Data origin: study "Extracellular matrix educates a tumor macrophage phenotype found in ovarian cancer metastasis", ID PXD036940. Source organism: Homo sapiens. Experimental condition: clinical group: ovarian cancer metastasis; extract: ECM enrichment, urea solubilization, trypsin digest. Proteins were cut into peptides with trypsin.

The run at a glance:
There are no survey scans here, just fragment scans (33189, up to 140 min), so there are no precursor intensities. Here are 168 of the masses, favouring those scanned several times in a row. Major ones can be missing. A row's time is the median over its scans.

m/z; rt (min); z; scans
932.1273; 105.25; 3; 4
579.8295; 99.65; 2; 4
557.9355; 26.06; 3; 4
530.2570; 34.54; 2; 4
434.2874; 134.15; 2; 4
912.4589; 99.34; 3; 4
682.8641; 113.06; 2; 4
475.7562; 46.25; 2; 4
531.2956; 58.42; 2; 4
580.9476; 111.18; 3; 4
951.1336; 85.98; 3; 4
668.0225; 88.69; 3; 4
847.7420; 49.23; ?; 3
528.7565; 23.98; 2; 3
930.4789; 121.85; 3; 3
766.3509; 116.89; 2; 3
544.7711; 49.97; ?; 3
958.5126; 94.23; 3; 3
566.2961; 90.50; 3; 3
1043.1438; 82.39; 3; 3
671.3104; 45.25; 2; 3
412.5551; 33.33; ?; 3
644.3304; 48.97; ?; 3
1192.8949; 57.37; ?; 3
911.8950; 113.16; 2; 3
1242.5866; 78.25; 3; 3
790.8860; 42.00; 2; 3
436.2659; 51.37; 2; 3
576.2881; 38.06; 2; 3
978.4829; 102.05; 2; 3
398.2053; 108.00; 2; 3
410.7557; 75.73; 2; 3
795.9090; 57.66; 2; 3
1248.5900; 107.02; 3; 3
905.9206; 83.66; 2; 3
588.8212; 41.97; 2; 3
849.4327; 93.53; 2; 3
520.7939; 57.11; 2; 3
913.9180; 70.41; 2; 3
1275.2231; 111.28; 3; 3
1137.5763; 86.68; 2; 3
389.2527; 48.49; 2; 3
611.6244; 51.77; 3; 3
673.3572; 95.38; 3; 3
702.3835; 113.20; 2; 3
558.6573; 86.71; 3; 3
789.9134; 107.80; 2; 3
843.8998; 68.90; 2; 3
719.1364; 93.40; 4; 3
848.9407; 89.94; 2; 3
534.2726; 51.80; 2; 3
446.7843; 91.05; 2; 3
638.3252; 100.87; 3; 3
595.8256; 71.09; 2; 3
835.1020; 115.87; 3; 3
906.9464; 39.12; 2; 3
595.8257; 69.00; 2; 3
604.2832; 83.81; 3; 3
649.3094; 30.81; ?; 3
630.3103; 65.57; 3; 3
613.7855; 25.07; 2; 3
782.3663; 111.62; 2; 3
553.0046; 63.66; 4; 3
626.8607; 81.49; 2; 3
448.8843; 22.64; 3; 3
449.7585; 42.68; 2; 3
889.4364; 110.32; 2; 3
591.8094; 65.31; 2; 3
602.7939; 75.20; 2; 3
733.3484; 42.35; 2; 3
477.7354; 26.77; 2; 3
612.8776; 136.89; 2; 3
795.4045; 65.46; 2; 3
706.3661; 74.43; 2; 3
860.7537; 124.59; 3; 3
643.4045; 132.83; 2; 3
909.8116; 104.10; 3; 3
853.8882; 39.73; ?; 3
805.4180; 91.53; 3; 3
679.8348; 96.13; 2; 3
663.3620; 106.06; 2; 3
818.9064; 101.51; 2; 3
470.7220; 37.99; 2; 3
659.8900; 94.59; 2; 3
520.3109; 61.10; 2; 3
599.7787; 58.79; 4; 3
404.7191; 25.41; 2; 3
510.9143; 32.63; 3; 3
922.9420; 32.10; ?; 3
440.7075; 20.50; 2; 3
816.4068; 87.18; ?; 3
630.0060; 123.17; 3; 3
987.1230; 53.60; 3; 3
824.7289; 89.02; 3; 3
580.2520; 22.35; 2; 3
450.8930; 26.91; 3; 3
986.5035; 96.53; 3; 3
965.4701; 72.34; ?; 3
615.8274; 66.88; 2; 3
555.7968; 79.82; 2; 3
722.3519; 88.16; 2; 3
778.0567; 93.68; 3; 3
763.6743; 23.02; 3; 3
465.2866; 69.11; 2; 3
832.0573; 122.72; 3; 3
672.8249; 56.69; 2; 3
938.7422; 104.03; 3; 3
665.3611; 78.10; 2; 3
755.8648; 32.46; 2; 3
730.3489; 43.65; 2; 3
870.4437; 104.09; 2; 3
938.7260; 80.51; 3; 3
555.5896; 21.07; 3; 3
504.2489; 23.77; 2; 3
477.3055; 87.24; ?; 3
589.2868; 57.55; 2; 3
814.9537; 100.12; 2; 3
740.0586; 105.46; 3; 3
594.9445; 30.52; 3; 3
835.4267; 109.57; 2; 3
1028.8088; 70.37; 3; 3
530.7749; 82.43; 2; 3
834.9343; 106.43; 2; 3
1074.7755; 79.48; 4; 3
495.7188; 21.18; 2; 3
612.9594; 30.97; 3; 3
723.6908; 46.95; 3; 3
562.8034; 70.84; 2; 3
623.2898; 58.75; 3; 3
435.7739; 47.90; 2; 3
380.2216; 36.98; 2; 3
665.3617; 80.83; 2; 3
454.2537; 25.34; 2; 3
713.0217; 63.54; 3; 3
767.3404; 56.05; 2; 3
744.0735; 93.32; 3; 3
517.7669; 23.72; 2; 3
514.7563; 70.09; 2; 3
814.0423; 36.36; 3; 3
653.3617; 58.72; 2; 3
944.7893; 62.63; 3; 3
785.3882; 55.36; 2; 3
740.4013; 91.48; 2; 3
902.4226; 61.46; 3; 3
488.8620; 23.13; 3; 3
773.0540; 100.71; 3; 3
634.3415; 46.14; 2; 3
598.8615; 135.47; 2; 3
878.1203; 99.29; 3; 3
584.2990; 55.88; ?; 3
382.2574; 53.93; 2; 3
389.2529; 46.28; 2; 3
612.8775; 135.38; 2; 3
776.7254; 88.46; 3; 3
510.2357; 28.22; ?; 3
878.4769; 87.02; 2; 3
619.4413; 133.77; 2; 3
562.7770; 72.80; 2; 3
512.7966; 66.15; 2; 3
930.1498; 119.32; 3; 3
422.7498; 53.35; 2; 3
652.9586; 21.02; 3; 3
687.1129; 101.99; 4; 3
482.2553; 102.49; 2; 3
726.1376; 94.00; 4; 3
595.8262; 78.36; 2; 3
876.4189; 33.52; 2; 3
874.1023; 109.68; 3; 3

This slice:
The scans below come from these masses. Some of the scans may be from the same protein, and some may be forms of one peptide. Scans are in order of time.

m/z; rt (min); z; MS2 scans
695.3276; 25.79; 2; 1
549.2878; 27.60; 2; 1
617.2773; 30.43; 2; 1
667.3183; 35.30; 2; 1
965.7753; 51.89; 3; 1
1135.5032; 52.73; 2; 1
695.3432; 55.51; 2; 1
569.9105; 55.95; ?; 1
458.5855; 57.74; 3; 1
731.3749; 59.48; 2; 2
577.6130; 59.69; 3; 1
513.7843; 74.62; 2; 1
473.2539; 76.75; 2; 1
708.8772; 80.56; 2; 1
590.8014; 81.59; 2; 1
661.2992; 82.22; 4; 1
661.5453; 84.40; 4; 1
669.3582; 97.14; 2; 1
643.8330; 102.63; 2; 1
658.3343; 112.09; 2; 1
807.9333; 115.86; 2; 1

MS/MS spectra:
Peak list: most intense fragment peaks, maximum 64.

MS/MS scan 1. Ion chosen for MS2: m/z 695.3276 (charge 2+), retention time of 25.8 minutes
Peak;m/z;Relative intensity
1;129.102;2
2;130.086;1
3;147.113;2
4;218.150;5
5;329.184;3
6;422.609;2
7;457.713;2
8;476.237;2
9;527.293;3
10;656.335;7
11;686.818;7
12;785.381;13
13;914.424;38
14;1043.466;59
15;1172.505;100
Interpretation: REQLEEEEEAK
Confidence in the match: 0.99
Other contenders: -
Source protein: Myosin-9 (MYH9, P35579)
Ions assigned: y1-H2O = 129.102, y1-NH3 = 130.086, y1 = 147.113, y2 = 218.150, y3-H2O = 329.184, b7(2+) = 457.713, y4 = 476.237, b4 = 527.293, b5 = 656.335, parent-NH3(2+) = 686.818, b6 = 785.381, b7 = 914.424, b8 = 1043.466, b9 = 1172.505

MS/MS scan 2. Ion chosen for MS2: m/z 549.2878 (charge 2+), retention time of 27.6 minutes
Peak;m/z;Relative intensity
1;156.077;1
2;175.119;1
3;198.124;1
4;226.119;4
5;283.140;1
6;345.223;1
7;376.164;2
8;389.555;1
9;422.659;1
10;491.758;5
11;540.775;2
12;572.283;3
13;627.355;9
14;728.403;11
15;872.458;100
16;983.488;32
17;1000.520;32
Interpretation: PQGSTGPQGIR
Confidence in the match: 0.99
Other contenders: -
Source protein: Collagen alpha-2(V) chain (COL5A2, P05997)
Ions assigned: y1 = 175.119, a2 = 198.124, b2 = 226.119, b3 = 283.140, y3 = 345.223, y10-H2O(2+) = 491.758, parent-NH3(2+) = 540.775, y6 = 627.355, y7 = 728.403, y9 = 872.458, y10-NH3 = 983.488, y10 = 1000.520

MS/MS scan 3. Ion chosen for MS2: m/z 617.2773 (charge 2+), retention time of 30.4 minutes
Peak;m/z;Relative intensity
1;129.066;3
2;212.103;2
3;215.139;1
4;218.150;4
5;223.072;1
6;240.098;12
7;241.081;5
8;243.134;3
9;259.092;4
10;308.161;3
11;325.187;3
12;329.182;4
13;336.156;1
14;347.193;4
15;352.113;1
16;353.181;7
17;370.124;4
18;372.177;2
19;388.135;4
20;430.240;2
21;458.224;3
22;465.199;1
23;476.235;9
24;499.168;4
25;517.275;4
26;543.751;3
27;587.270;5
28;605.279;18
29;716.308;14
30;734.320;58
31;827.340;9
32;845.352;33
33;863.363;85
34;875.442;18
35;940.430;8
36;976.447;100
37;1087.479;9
Interpretation: EQLEEEEEAK
Confidence in the match: 0.99
Other contenders: -
Source protein: Myosin-9 (MYH9, P35579)
Ions assigned: LE-CO internal = 215.139, y2 = 218.150, b2-H2O = 240.098, b2-NH3 = 241.081, LE internal = 243.134, EE internal = 259.092, y3-H2O = 329.182, y3 = 347.193, b3-H2O = 353.181, EEE-H2O internal = 370.124, LEE internal = 372.177, EEE internal = 388.135, y4-H2O = 458.224, y4 = 476.235, y9-H2O(2+) = 543.751, y5-H2O = 587.270, y5 = 605.279, y6-H2O = 716.308, y6 = 734.320, y7-H2O = 845.352, y7 = 863.363, y8 = 976.447, y9-NH3 = 1087.479

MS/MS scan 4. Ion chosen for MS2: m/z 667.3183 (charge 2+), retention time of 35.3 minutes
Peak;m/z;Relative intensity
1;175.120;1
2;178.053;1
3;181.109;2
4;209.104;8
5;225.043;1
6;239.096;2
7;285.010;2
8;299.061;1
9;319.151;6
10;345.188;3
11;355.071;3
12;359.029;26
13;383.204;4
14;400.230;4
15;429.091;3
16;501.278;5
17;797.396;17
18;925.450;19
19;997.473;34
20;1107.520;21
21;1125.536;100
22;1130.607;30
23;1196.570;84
Interpretation: HAQAQ(+0.98)YAYPGAR
Confidence in the match: 0.80
Other contenders: -
Source protein: Nidogen-2 (NID2, Q14112), if the peptide is right
Ions assigned: y1 = 175.120, a2 = 181.109, b2 = 209.104, b3-H2O = 319.151, y4-NH3 = 383.204, y4 = 400.230, y7 = 797.396, y9 = 997.473, y10 = 1125.536, y11 = 1196.570

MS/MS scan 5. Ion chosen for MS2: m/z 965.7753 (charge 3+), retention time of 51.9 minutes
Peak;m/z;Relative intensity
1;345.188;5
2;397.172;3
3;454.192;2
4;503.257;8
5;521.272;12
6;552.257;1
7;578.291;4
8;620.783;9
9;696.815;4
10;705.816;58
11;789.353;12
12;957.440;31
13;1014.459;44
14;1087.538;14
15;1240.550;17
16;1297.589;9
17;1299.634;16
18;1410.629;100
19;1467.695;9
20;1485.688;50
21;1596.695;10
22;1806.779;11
Interpretation: GP(+15.99)PGPVGPP(+15.99)GSNGPVGEP(+15.99)GPEGPAGNDGTP(+15.99)GR
Confidence in the match: 0.20
Other contenders: GPP(+15.99)GPVGPPGSNGP(+15.99)VGEP(+15.99)GPEGPAGNDGTP(+15.99)GR - 0.15
Source protein: Collagen alpha-2(V) chain (COL5A2, P05997), if the peptide is right
Ions assigned for the first candidate: y3 = 345.188, EP(+15.99)GP internal = 397.172, P(+15.99)GPEG internal = 454.192, y5 = 503.257, b6 = 521.272, b7 = 578.291, y13(2+) = 620.783, y15-H2O(2+) = 696.815, y15(2+) = 705.816, y8 = 789.353, y10 = 957.440, y11 = 1014.459, y13 = 1240.550, y14 = 1297.589, b15 = 1299.634, y15 = 1410.629, b17-H2O = 1467.695, b17 = 1485.688, y17 = 1596.695

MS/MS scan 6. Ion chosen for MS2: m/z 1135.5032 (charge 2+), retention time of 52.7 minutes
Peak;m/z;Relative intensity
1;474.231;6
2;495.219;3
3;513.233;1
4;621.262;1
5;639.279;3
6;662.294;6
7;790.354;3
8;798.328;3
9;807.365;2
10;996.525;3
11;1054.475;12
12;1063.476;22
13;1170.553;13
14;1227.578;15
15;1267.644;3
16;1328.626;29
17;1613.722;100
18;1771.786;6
Interpretation: GSP(+15.99)GPSGTP(+15.99)GDTGPP(+15.99)GLQGMP(+15.99)GER
Confidence in the match: 0.35
Other contenders: -
Source protein: Collagen alpha-2(V) chain (COL5A2, P05997), if the peptide is right
Ions assigned: y4 = 474.231, P(+15.99)GPSGT internal = 513.233, b8-H2O = 639.279, y6 = 662.294, y7 = 790.354, y16(2+) = 807.365, y22-H2O(2+) = 1054.475, y22(2+) = 1063.476, y11 = 1170.553, y12 = 1227.578, y13 = 1328.626, y16 = 1613.722, y18 = 1771.786

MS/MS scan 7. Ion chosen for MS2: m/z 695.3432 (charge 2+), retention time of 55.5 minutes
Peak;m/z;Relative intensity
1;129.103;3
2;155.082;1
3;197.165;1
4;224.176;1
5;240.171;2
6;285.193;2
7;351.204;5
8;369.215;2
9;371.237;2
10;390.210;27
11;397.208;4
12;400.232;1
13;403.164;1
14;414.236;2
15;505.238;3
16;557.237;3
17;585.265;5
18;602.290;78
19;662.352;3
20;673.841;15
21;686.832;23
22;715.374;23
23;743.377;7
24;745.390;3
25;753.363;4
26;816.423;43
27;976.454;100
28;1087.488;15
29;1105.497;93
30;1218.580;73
Interpretation: (+43.01)-KLEC(+57.02)TLPDGTGR
Confidence in the match: 0.90
Other contenders: -
Source protein: Nidogen-2 (NID2, Q14112)
Ions assigned: b2 = 285.193, y4 = 390.210, b3-NH3 = 397.208, LEC(+57.02) internal = 403.164, b3 = 414.236, y5 = 505.238, b4-NH3 = 557.237, y6-NH3 = 585.265, y6 = 602.290, parent-NH3(2+) = 686.832, y7 = 715.374, y8 = 816.423, y9 = 976.454, y10-H2O = 1087.488, y10 = 1105.497, y11 = 1218.580

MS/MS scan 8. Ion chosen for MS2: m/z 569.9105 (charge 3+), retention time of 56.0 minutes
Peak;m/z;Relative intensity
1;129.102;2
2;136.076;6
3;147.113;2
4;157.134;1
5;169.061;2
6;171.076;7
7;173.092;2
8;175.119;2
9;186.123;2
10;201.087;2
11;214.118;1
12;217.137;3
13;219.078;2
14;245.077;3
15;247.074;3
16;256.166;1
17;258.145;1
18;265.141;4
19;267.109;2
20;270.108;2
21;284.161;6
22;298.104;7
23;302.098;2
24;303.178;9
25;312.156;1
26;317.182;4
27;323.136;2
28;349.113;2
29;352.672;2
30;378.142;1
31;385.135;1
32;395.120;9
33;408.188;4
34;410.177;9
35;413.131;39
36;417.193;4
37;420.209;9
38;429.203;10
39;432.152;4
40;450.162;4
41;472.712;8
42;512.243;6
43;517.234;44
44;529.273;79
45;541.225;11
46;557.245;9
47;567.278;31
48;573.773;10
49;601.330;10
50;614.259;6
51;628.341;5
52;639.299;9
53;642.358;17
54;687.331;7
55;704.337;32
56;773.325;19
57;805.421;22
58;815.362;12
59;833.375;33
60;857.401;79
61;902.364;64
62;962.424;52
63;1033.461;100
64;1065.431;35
Interpretation: EGEDMIAEEHFGSEK
Confidence in the match: 0.99
Other contenders: -
Source protein: Spectrin beta chain, non-erythrocytic 1 (SPTBN1, Q01082)
Ions assigned: y1-H2O = 129.102, y1 = 147.113, b2-H2O = 169.061, y3-H2O(2+) = 173.092, AE internal = 201.087, DM-CO internal = 219.078, ED internal = 245.077, DM internal = 247.074, y2-H2O = 258.145, EH internal = 267.109, b3-H2O = 298.104, GED internal = 302.098, y6(2+) = 352.672, y7-H2O(2+) = 408.188, b4-H2O = 413.131, y7(2+) = 417.193, y4 = 420.209, y8-H2O(2+) = 472.712, y9(2+) = 517.234, y5 = 567.278, y10(2+) = 573.773, y11(2+) = 639.299, y6 = 704.337, y7-H2O = 815.362, y7 = 833.375, y8 = 962.424, y9 = 1033.461
Probable second peptide in the scan: HSGQFTDEYLPEQR, charge 3, m/z 569.60; its peaks: y1 = 175.119, y2 = 303.178, b4 = 410.177, y4 = 529.273, b5 = 557.245, y5 = 642.358, b7 = 773.325, y6 = 805.421, b8 = 902.364, b9 = 1065.431

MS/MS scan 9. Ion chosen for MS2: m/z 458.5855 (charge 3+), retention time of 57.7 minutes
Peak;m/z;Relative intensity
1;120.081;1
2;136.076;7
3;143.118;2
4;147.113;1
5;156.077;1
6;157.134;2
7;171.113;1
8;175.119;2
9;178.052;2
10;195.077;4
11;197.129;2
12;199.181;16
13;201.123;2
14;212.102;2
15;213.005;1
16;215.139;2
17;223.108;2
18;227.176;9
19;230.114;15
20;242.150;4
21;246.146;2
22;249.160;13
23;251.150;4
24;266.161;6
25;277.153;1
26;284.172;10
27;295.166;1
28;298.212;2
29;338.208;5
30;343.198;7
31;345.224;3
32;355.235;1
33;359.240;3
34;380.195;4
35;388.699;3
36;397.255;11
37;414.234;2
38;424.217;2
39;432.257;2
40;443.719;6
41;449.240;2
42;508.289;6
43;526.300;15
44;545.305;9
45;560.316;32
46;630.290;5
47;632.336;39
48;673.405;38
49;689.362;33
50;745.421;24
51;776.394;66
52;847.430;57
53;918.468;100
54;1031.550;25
Interpretation: TQILAASYELHK
Confidence in the match: 0.99
Other contenders: -
Source protein: Spectrin beta chain, non-erythrocytic 1 (SPTBN1, Q01082)
Ions assigned: imm. Y = 136.076, y1 = 147.113, IL-CO internal = 199.181, b2-H2O = 212.102, IL internal = 227.176, b2 = 230.114, QI internal = 242.150, LH internal = 251.150, y2-H2O = 266.161, y2 = 284.172, ILA internal = 298.212, b3 = 343.198, QIL internal = 355.235, ELH internal = 380.195, y6(2+) = 388.699, y3 = 397.255, y7(2+) = 424.217, y4-H2O = 508.289, y4 = 526.300, y5 = 689.362, y6 = 776.394, y7 = 847.430, y8 = 918.468, y9 = 1031.550

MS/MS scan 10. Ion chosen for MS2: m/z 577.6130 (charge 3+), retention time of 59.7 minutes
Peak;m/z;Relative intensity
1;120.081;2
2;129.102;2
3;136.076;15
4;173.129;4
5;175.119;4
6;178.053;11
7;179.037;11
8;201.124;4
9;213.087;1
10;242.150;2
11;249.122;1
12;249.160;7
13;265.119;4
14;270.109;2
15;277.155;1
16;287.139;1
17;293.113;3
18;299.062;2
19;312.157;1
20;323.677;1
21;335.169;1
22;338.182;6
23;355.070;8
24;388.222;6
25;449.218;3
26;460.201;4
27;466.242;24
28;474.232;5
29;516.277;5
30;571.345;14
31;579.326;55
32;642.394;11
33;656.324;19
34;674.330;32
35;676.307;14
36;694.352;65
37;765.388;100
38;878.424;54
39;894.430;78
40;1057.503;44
Interpretation: SKEDTIYEADLQYR
Confidence in the match: 0.99
Other contenders: -
Source protein: Integrin alpha-1 (ITGA1, P56199)
Ions assigned: imm. Y = 136.076, y1 = 175.119, LQ internal = 242.150, IY-CO internal = 249.160, YE-CO internal = 265.119, IY internal = 277.155, YE internal = 293.113, y2 = 338.182, y3-NH3 = 449.218, b4 = 460.201, y3 = 466.242, y4 = 579.326, b6-H2O = 656.324, b6 = 674.330, y5 = 694.352, y6 = 765.388, y7 = 894.430, y8 = 1057.503

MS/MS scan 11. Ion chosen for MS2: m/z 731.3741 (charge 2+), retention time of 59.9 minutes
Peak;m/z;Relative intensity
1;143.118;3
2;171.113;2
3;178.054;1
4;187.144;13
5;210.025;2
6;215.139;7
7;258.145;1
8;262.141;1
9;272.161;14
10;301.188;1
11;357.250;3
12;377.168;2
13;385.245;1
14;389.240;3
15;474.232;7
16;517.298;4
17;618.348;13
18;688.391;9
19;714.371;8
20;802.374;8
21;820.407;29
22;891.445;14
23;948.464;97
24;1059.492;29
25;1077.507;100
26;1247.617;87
Interpretation: TLGIEGASDTQLEK
Confidence in the match: 0.99
Other contenders: -
Source protein: Collagen alpha-6(VI) chain (COL6A6, A6NMZ7)
Ions assigned: LG-CO internal = 143.118, LG internal = 171.113, a2 = 187.144, b2 = 215.139, y2-H2O = 258.145, b3 = 272.161, a4 = 357.250, b4 = 385.245, y3 = 389.240, y4 = 517.298, y5 = 618.348, y7 = 820.407, y8 = 891.445, y9 = 948.464, y10-H2O = 1059.492, y10 = 1077.507, y12 = 1247.617

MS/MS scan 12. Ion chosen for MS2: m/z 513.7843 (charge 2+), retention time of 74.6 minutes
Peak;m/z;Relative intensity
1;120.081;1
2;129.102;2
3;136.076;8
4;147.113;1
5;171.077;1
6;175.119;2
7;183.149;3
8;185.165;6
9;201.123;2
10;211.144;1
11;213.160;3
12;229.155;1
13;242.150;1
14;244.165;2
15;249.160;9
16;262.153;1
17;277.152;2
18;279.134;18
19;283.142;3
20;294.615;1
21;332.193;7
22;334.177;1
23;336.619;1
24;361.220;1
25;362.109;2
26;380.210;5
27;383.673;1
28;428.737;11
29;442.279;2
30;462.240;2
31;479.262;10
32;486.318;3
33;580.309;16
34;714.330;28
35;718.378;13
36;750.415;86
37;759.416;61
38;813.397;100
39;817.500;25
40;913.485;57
Interpretation: IYGLTFGQK
Confidence in the match: 0.99
Other contenders: -
Source protein: Podocan (PODN, Q7Z5L7)
Ions assigned: imm. F = 120.081, y1-H2O = 129.102, imm. Y = 136.076, y1 = 147.113, a2 = 249.160, b2 = 277.152, y3 = 332.193, b3 = 334.177, y4-NH3 = 462.240, y4 = 479.262, y5 = 580.309, y7 = 750.415, y8 = 913.485

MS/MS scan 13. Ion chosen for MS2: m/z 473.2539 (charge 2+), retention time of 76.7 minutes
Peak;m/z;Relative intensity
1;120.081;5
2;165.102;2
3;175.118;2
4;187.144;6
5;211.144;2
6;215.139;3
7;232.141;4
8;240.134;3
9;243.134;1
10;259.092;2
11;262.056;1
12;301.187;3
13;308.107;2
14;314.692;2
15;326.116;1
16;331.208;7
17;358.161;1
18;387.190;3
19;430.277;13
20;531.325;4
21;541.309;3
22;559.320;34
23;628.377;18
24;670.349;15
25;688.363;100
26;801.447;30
Interpretation: (+43.01)-TIEEVVGR
Confidence in the match: 0.90
Other contenders: -
Source protein: Aldehyde dehydrogenase, mitochondrial (ALDH2, P05091)
Ions assigned: y1 = 175.118, IE-CO internal = 215.139, y2 = 232.141, b2-H2O = 240.134, IE internal = 243.134, EE internal = 259.092, y3 = 331.208, EEV internal = 358.161, b3 = 387.190, y4 = 430.277, y5-H2O = 541.309, y5 = 559.320, y6-H2O = 670.349, y6 = 688.363, y7 = 801.447

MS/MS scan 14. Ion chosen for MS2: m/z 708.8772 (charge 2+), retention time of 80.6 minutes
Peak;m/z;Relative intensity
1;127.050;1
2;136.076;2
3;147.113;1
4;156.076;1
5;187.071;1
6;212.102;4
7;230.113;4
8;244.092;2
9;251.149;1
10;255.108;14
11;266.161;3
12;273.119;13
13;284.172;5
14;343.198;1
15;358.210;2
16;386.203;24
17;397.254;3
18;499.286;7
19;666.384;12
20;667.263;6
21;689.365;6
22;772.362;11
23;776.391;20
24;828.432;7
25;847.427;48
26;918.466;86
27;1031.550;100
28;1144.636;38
Relative to scan 9, the neutral mass is about 43.01 Da heavier. Shared peaks include scan 9's y1, y2, y3, y5, y6, y7, y8 and y9. Shifted by that mass: scan 9's b2 to 273.119, b3 to 386.203.
Interpretation: (+43.01)-TQILAASYELHK
Confidence in the match: 0.85
Other contenders: -
Source protein: Spectrin beta chain, non-erythrocytic 1 (SPTBN1, Q01082)
Ions assigned: imm. Y = 136.076, y1 = 147.113, AAS-H2O internal = 212.102, AAS internal = 230.113, LH internal = 251.149, b2-H2O = 255.108, y2-H2O = 266.161, b2 = 273.119, y2 = 284.172, LAAS internal = 343.198, a3 = 358.210, b3 = 386.203, y3 = 397.254, b4 = 499.286, y5 = 689.365, y6 = 776.391, y7 = 847.427, y8 = 918.466, y9 = 1031.550, y10 = 1144.636

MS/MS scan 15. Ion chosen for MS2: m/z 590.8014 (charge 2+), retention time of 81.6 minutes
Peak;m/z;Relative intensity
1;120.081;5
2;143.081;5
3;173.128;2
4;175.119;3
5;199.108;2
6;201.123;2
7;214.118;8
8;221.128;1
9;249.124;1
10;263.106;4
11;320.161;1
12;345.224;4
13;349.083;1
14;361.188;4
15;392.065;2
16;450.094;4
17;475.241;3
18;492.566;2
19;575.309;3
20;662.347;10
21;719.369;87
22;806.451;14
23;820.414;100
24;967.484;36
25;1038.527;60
Interpretation: (+43.01)-VAFTGSTEIGR
Confidence in the match: 0.85
Other contenders: -
Source protein: Aldehyde dehydrogenase, mitochondrial (ALDH2, P05091)
Ions assigned: imm. F = 120.081, b1 = 143.081, y1 = 175.119, b2 = 214.118, FT-CO internal = 221.128, FT internal = 249.124, AFT internal = 320.161, y3 = 345.224, b3 = 361.188, y9-H2O(2+) = 475.241, y5 = 575.309, y6 = 662.347, y7 = 719.369, y8 = 820.414, y9 = 967.484, y10 = 1038.527

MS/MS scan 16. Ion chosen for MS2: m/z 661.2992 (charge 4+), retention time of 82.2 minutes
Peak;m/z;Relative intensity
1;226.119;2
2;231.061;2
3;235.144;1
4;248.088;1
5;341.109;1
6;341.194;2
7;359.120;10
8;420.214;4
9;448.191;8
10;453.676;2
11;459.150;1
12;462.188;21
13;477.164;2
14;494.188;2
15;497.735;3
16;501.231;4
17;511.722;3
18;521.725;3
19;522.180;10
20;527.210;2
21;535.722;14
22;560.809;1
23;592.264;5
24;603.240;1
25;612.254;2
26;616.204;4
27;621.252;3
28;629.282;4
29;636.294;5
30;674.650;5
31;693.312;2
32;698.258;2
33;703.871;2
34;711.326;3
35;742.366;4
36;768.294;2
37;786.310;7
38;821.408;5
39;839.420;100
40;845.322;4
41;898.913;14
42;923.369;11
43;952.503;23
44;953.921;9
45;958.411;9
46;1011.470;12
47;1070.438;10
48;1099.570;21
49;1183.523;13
Interpretation: DDQYVPQC(+57.02)DDLGHFIPLQC(+57.02)HGK
Confidence in the match: 0.99
Other contenders: -
Source protein: Nidogen-2 (NID2, Q14112)
Ions assigned: PQ internal = 226.119, b2 = 231.061, b3-H2O = 341.109, y3 = 341.194, b3 = 359.120, y7(2+) = 420.214, a4 = 494.188, b4 = 522.180, b5-H2O = 603.240, y5-NH3 = 612.254, PQC(+57.02)DD internal = 616.204, b5 = 621.252, y5 = 629.282, PLQC(+57.02)H internal = 636.294, y17(3+) = 674.650, PLQC(+57.02)HG internal = 693.312, y12(2+) = 703.871, y6 = 742.366, y7 = 839.420, y15(2+) = 898.913, y8 = 952.503, y17(2+) = 1011.470, y9 = 1099.570

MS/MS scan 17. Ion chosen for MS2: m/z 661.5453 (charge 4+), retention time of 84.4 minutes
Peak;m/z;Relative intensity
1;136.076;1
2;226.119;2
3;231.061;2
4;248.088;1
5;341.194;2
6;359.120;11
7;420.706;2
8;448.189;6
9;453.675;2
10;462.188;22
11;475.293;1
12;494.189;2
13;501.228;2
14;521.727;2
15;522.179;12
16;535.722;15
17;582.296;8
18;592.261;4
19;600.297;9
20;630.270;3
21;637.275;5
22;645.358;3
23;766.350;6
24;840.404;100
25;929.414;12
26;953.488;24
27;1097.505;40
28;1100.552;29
Against scan 16, the neutral mass is about 0.98 Da heavier. Recurring here: that scan's b2, b3, b4 and y3. Shifted by that mass, divided by the ion's charge: that scan's y5 to 630.270, y7 to 840.404, y7(2+) to 420.706, y8 to 953.488, y9 to 1100.552.
Interpretation: DDQYVPQC(+57.02)DDLGHFIPLQ(+0.98)C(+57.02)HGK
Confidence in the match: 0.90
Other contenders: -
Source protein: Nidogen-2 (NID2, Q14112)
Ions assigned: imm. Y = 136.076, PQ internal = 226.119, b2 = 231.061, y3 = 341.194, b3 = 359.120, y7(2+) = 420.706, a4 = 494.189, y4 = 501.228, b4 = 522.179, y5 = 630.270, PLQ(+0.98)C(+57.02)H internal = 637.275, y7 = 840.404, y8 = 953.488, y9 = 1100.552

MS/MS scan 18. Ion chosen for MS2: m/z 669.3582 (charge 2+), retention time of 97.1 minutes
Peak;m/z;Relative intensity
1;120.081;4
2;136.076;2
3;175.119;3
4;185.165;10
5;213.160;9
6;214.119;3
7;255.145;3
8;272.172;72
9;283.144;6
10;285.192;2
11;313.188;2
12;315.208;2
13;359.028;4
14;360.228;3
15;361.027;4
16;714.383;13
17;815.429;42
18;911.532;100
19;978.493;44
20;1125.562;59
Interpretation: VLFYTDLVN(+0.98)PR
Confidence in the match: 0.98
Other contenders: -
Source protein: Nidogen-2 (NID2, Q14112)
Ions assigned: imm. F = 120.081, imm. Y = 136.076, y1 = 175.119, a2 = 185.165, b2 = 213.160, y2-NH3 = 255.145, y2 = 272.172, b3 = 360.228, y6 = 714.383, y7 = 815.429, y8 = 978.493, y9 = 1125.562

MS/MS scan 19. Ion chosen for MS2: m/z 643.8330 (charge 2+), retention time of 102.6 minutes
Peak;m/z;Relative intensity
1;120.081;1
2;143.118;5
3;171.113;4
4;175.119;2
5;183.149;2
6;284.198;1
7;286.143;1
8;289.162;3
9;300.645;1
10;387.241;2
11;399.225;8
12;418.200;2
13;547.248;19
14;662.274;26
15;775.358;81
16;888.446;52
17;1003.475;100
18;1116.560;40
Interpretation: GILDILDEENR
Confidence in the match: 0.99
Other contenders: -
Source protein: Unconventional myosin-VI (MYO6, Q9UM54)
Ions assigned: a2 = 143.118, b2 = 171.113, y1 = 175.119, b3 = 284.198, y2 = 289.162, b4 = 399.225, y3 = 418.200, y4 = 547.248, y5 = 662.274, y6 = 775.358, y7 = 888.446, y8 = 1003.475, y9 = 1116.560

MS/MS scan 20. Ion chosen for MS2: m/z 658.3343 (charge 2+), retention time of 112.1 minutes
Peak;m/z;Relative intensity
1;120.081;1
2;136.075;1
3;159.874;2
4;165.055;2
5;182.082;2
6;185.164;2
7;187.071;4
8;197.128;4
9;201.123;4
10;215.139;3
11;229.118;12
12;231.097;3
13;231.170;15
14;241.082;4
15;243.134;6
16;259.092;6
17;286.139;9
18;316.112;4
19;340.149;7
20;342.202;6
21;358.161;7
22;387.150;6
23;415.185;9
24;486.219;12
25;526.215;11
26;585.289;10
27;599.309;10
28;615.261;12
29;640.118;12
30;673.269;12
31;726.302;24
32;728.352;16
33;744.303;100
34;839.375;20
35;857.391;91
Interpretation: EEVGEEAIVELV
Confidence in the match: 0.99
Other contenders: -
Source protein: Myosin-9 (MYH9, P35579)
Ions assigned: GE internal = 187.071, EV-CO internal = 201.123, EL-CO internal = 215.139, EV internal = 229.118, a2 = 231.097, y2 = 231.170, b2-H2O = 241.082, EL internal = 243.134, b2 = 259.092, EVG internal = 286.139, GEE internal = 316.112, b3-H2O = 340.149, y3-H2O = 342.202, b3 = 358.161, GEEA internal = 387.150, b4 = 415.185, b5-H2O = 526.215, b6 = 673.269, b7-H2O = 726.302, b7 = 744.303, b8-H2O = 839.375, b8 = 857.391

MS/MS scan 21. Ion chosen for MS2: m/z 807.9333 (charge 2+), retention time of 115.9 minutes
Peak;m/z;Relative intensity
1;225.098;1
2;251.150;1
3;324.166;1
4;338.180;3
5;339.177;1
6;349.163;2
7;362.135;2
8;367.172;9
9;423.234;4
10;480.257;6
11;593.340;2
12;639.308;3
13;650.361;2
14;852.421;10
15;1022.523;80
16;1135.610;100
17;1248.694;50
Interpretation: (+43.01)-VSHLLGINVTDFTR
Confidence in the match: 0.70
Other contenders: -
Source protein: Myosin-9 (MYH9, P35579), if the peptide is right
Ions assigned: SH internal = 225.098, HL internal = 251.150, SHL internal = 338.180, a3 = 339.177, b3-H2O = 349.163, b3 = 367.172, y3 = 423.234, b4 = 480.257, b5 = 593.340, y5 = 639.308, b6 = 650.361, y7 = 852.421, y9 = 1022.523, y10 = 1135.610, y11 = 1248.694

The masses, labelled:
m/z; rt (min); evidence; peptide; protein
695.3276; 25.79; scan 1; REQLEEEEEAK; MYH9
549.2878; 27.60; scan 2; PQGSTGPQGIR; COL5A2
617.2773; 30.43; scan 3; EQLEEEEEAK; MYH9
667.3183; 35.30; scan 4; HAQAQ(+0.98)YAYPGAR (uncertain); NID2, if the peptide is right
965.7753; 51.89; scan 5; GP(+15.99)PGPVGPP(+15.99)GSNGPVGEP(+15.99)GPEGPAGNDGTP(+15.99)GR (only a guess); COL5A2, if the peptide is right
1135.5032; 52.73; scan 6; GSP(+15.99)GPSGTP(+15.99)GDTGPP(+15.99)GLQGMP(+15.99)GER (only a guess); COL5A2, if the peptide is right
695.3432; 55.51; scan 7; (+43.01)-KLEC(+57.02)TLPDGTGR; NID2
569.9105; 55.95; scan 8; EGEDMIAEEHFGSEK; SPTBN1
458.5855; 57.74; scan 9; TQILAASYELHK; SPTBN1
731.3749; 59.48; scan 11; TLGIEGASDTQLEK; COL6A6
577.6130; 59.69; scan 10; SKEDTIYEADLQYR; ITGA1
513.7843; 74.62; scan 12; IYGLTFGQK; PODN
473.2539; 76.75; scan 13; (+43.01)-TIEEVVGR; ALDH2
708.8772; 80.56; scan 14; (+43.01)-TQILAASYELHK; SPTBN1
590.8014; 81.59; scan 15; (+43.01)-VAFTGSTEIGR; ALDH2
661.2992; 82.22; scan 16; DDQYVPQC(+57.02)DDLGHFIPLQC(+57.02)HGK; NID2
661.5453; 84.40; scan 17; DDQYVPQC(+57.02)DDLGHFIPLQ(+0.98)C(+57.02)HGK; NID2
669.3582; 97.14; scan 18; VLFYTDLVN(+0.98)PR; NID2
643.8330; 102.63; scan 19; GILDILDEENR; MYO6
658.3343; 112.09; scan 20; EEVGEEAIVELV; MYH9
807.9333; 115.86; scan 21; (+43.01)-VSHLLGINVTDFTR (uncertain); MYH9, if the peptide is right

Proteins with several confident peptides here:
- Scans 1, 3 and 20: 3 peptides of Myosin-9 (MYH9, P35579). These scans cover residues 48-59 and 1342-1352 of its 1960 residues. Scan 21 may belong here too.
- Scans 7, 16, 17 and 18: 3 peptides of Nidogen-2 (NID2, Q14112). These scans cover residues 1036-1057, 1222-1232 and 1297-1308 of its 1375 residues. Scan 4 may belong here too.
- Scans 8, 9 and 14: 2 peptides of Spectrin beta chain, non-erythrocytic 1 (SPTBN1, Q01082). These scans cover residues 700-714 and 1798-1809 of its 2364 residues.
- Scans 13 and 15: 2 peptides of Aldehyde dehydrogenase, mitochondrial (ALDH2, P05091). These scans cover residues 258-268 and 429-436 of its 517 residues.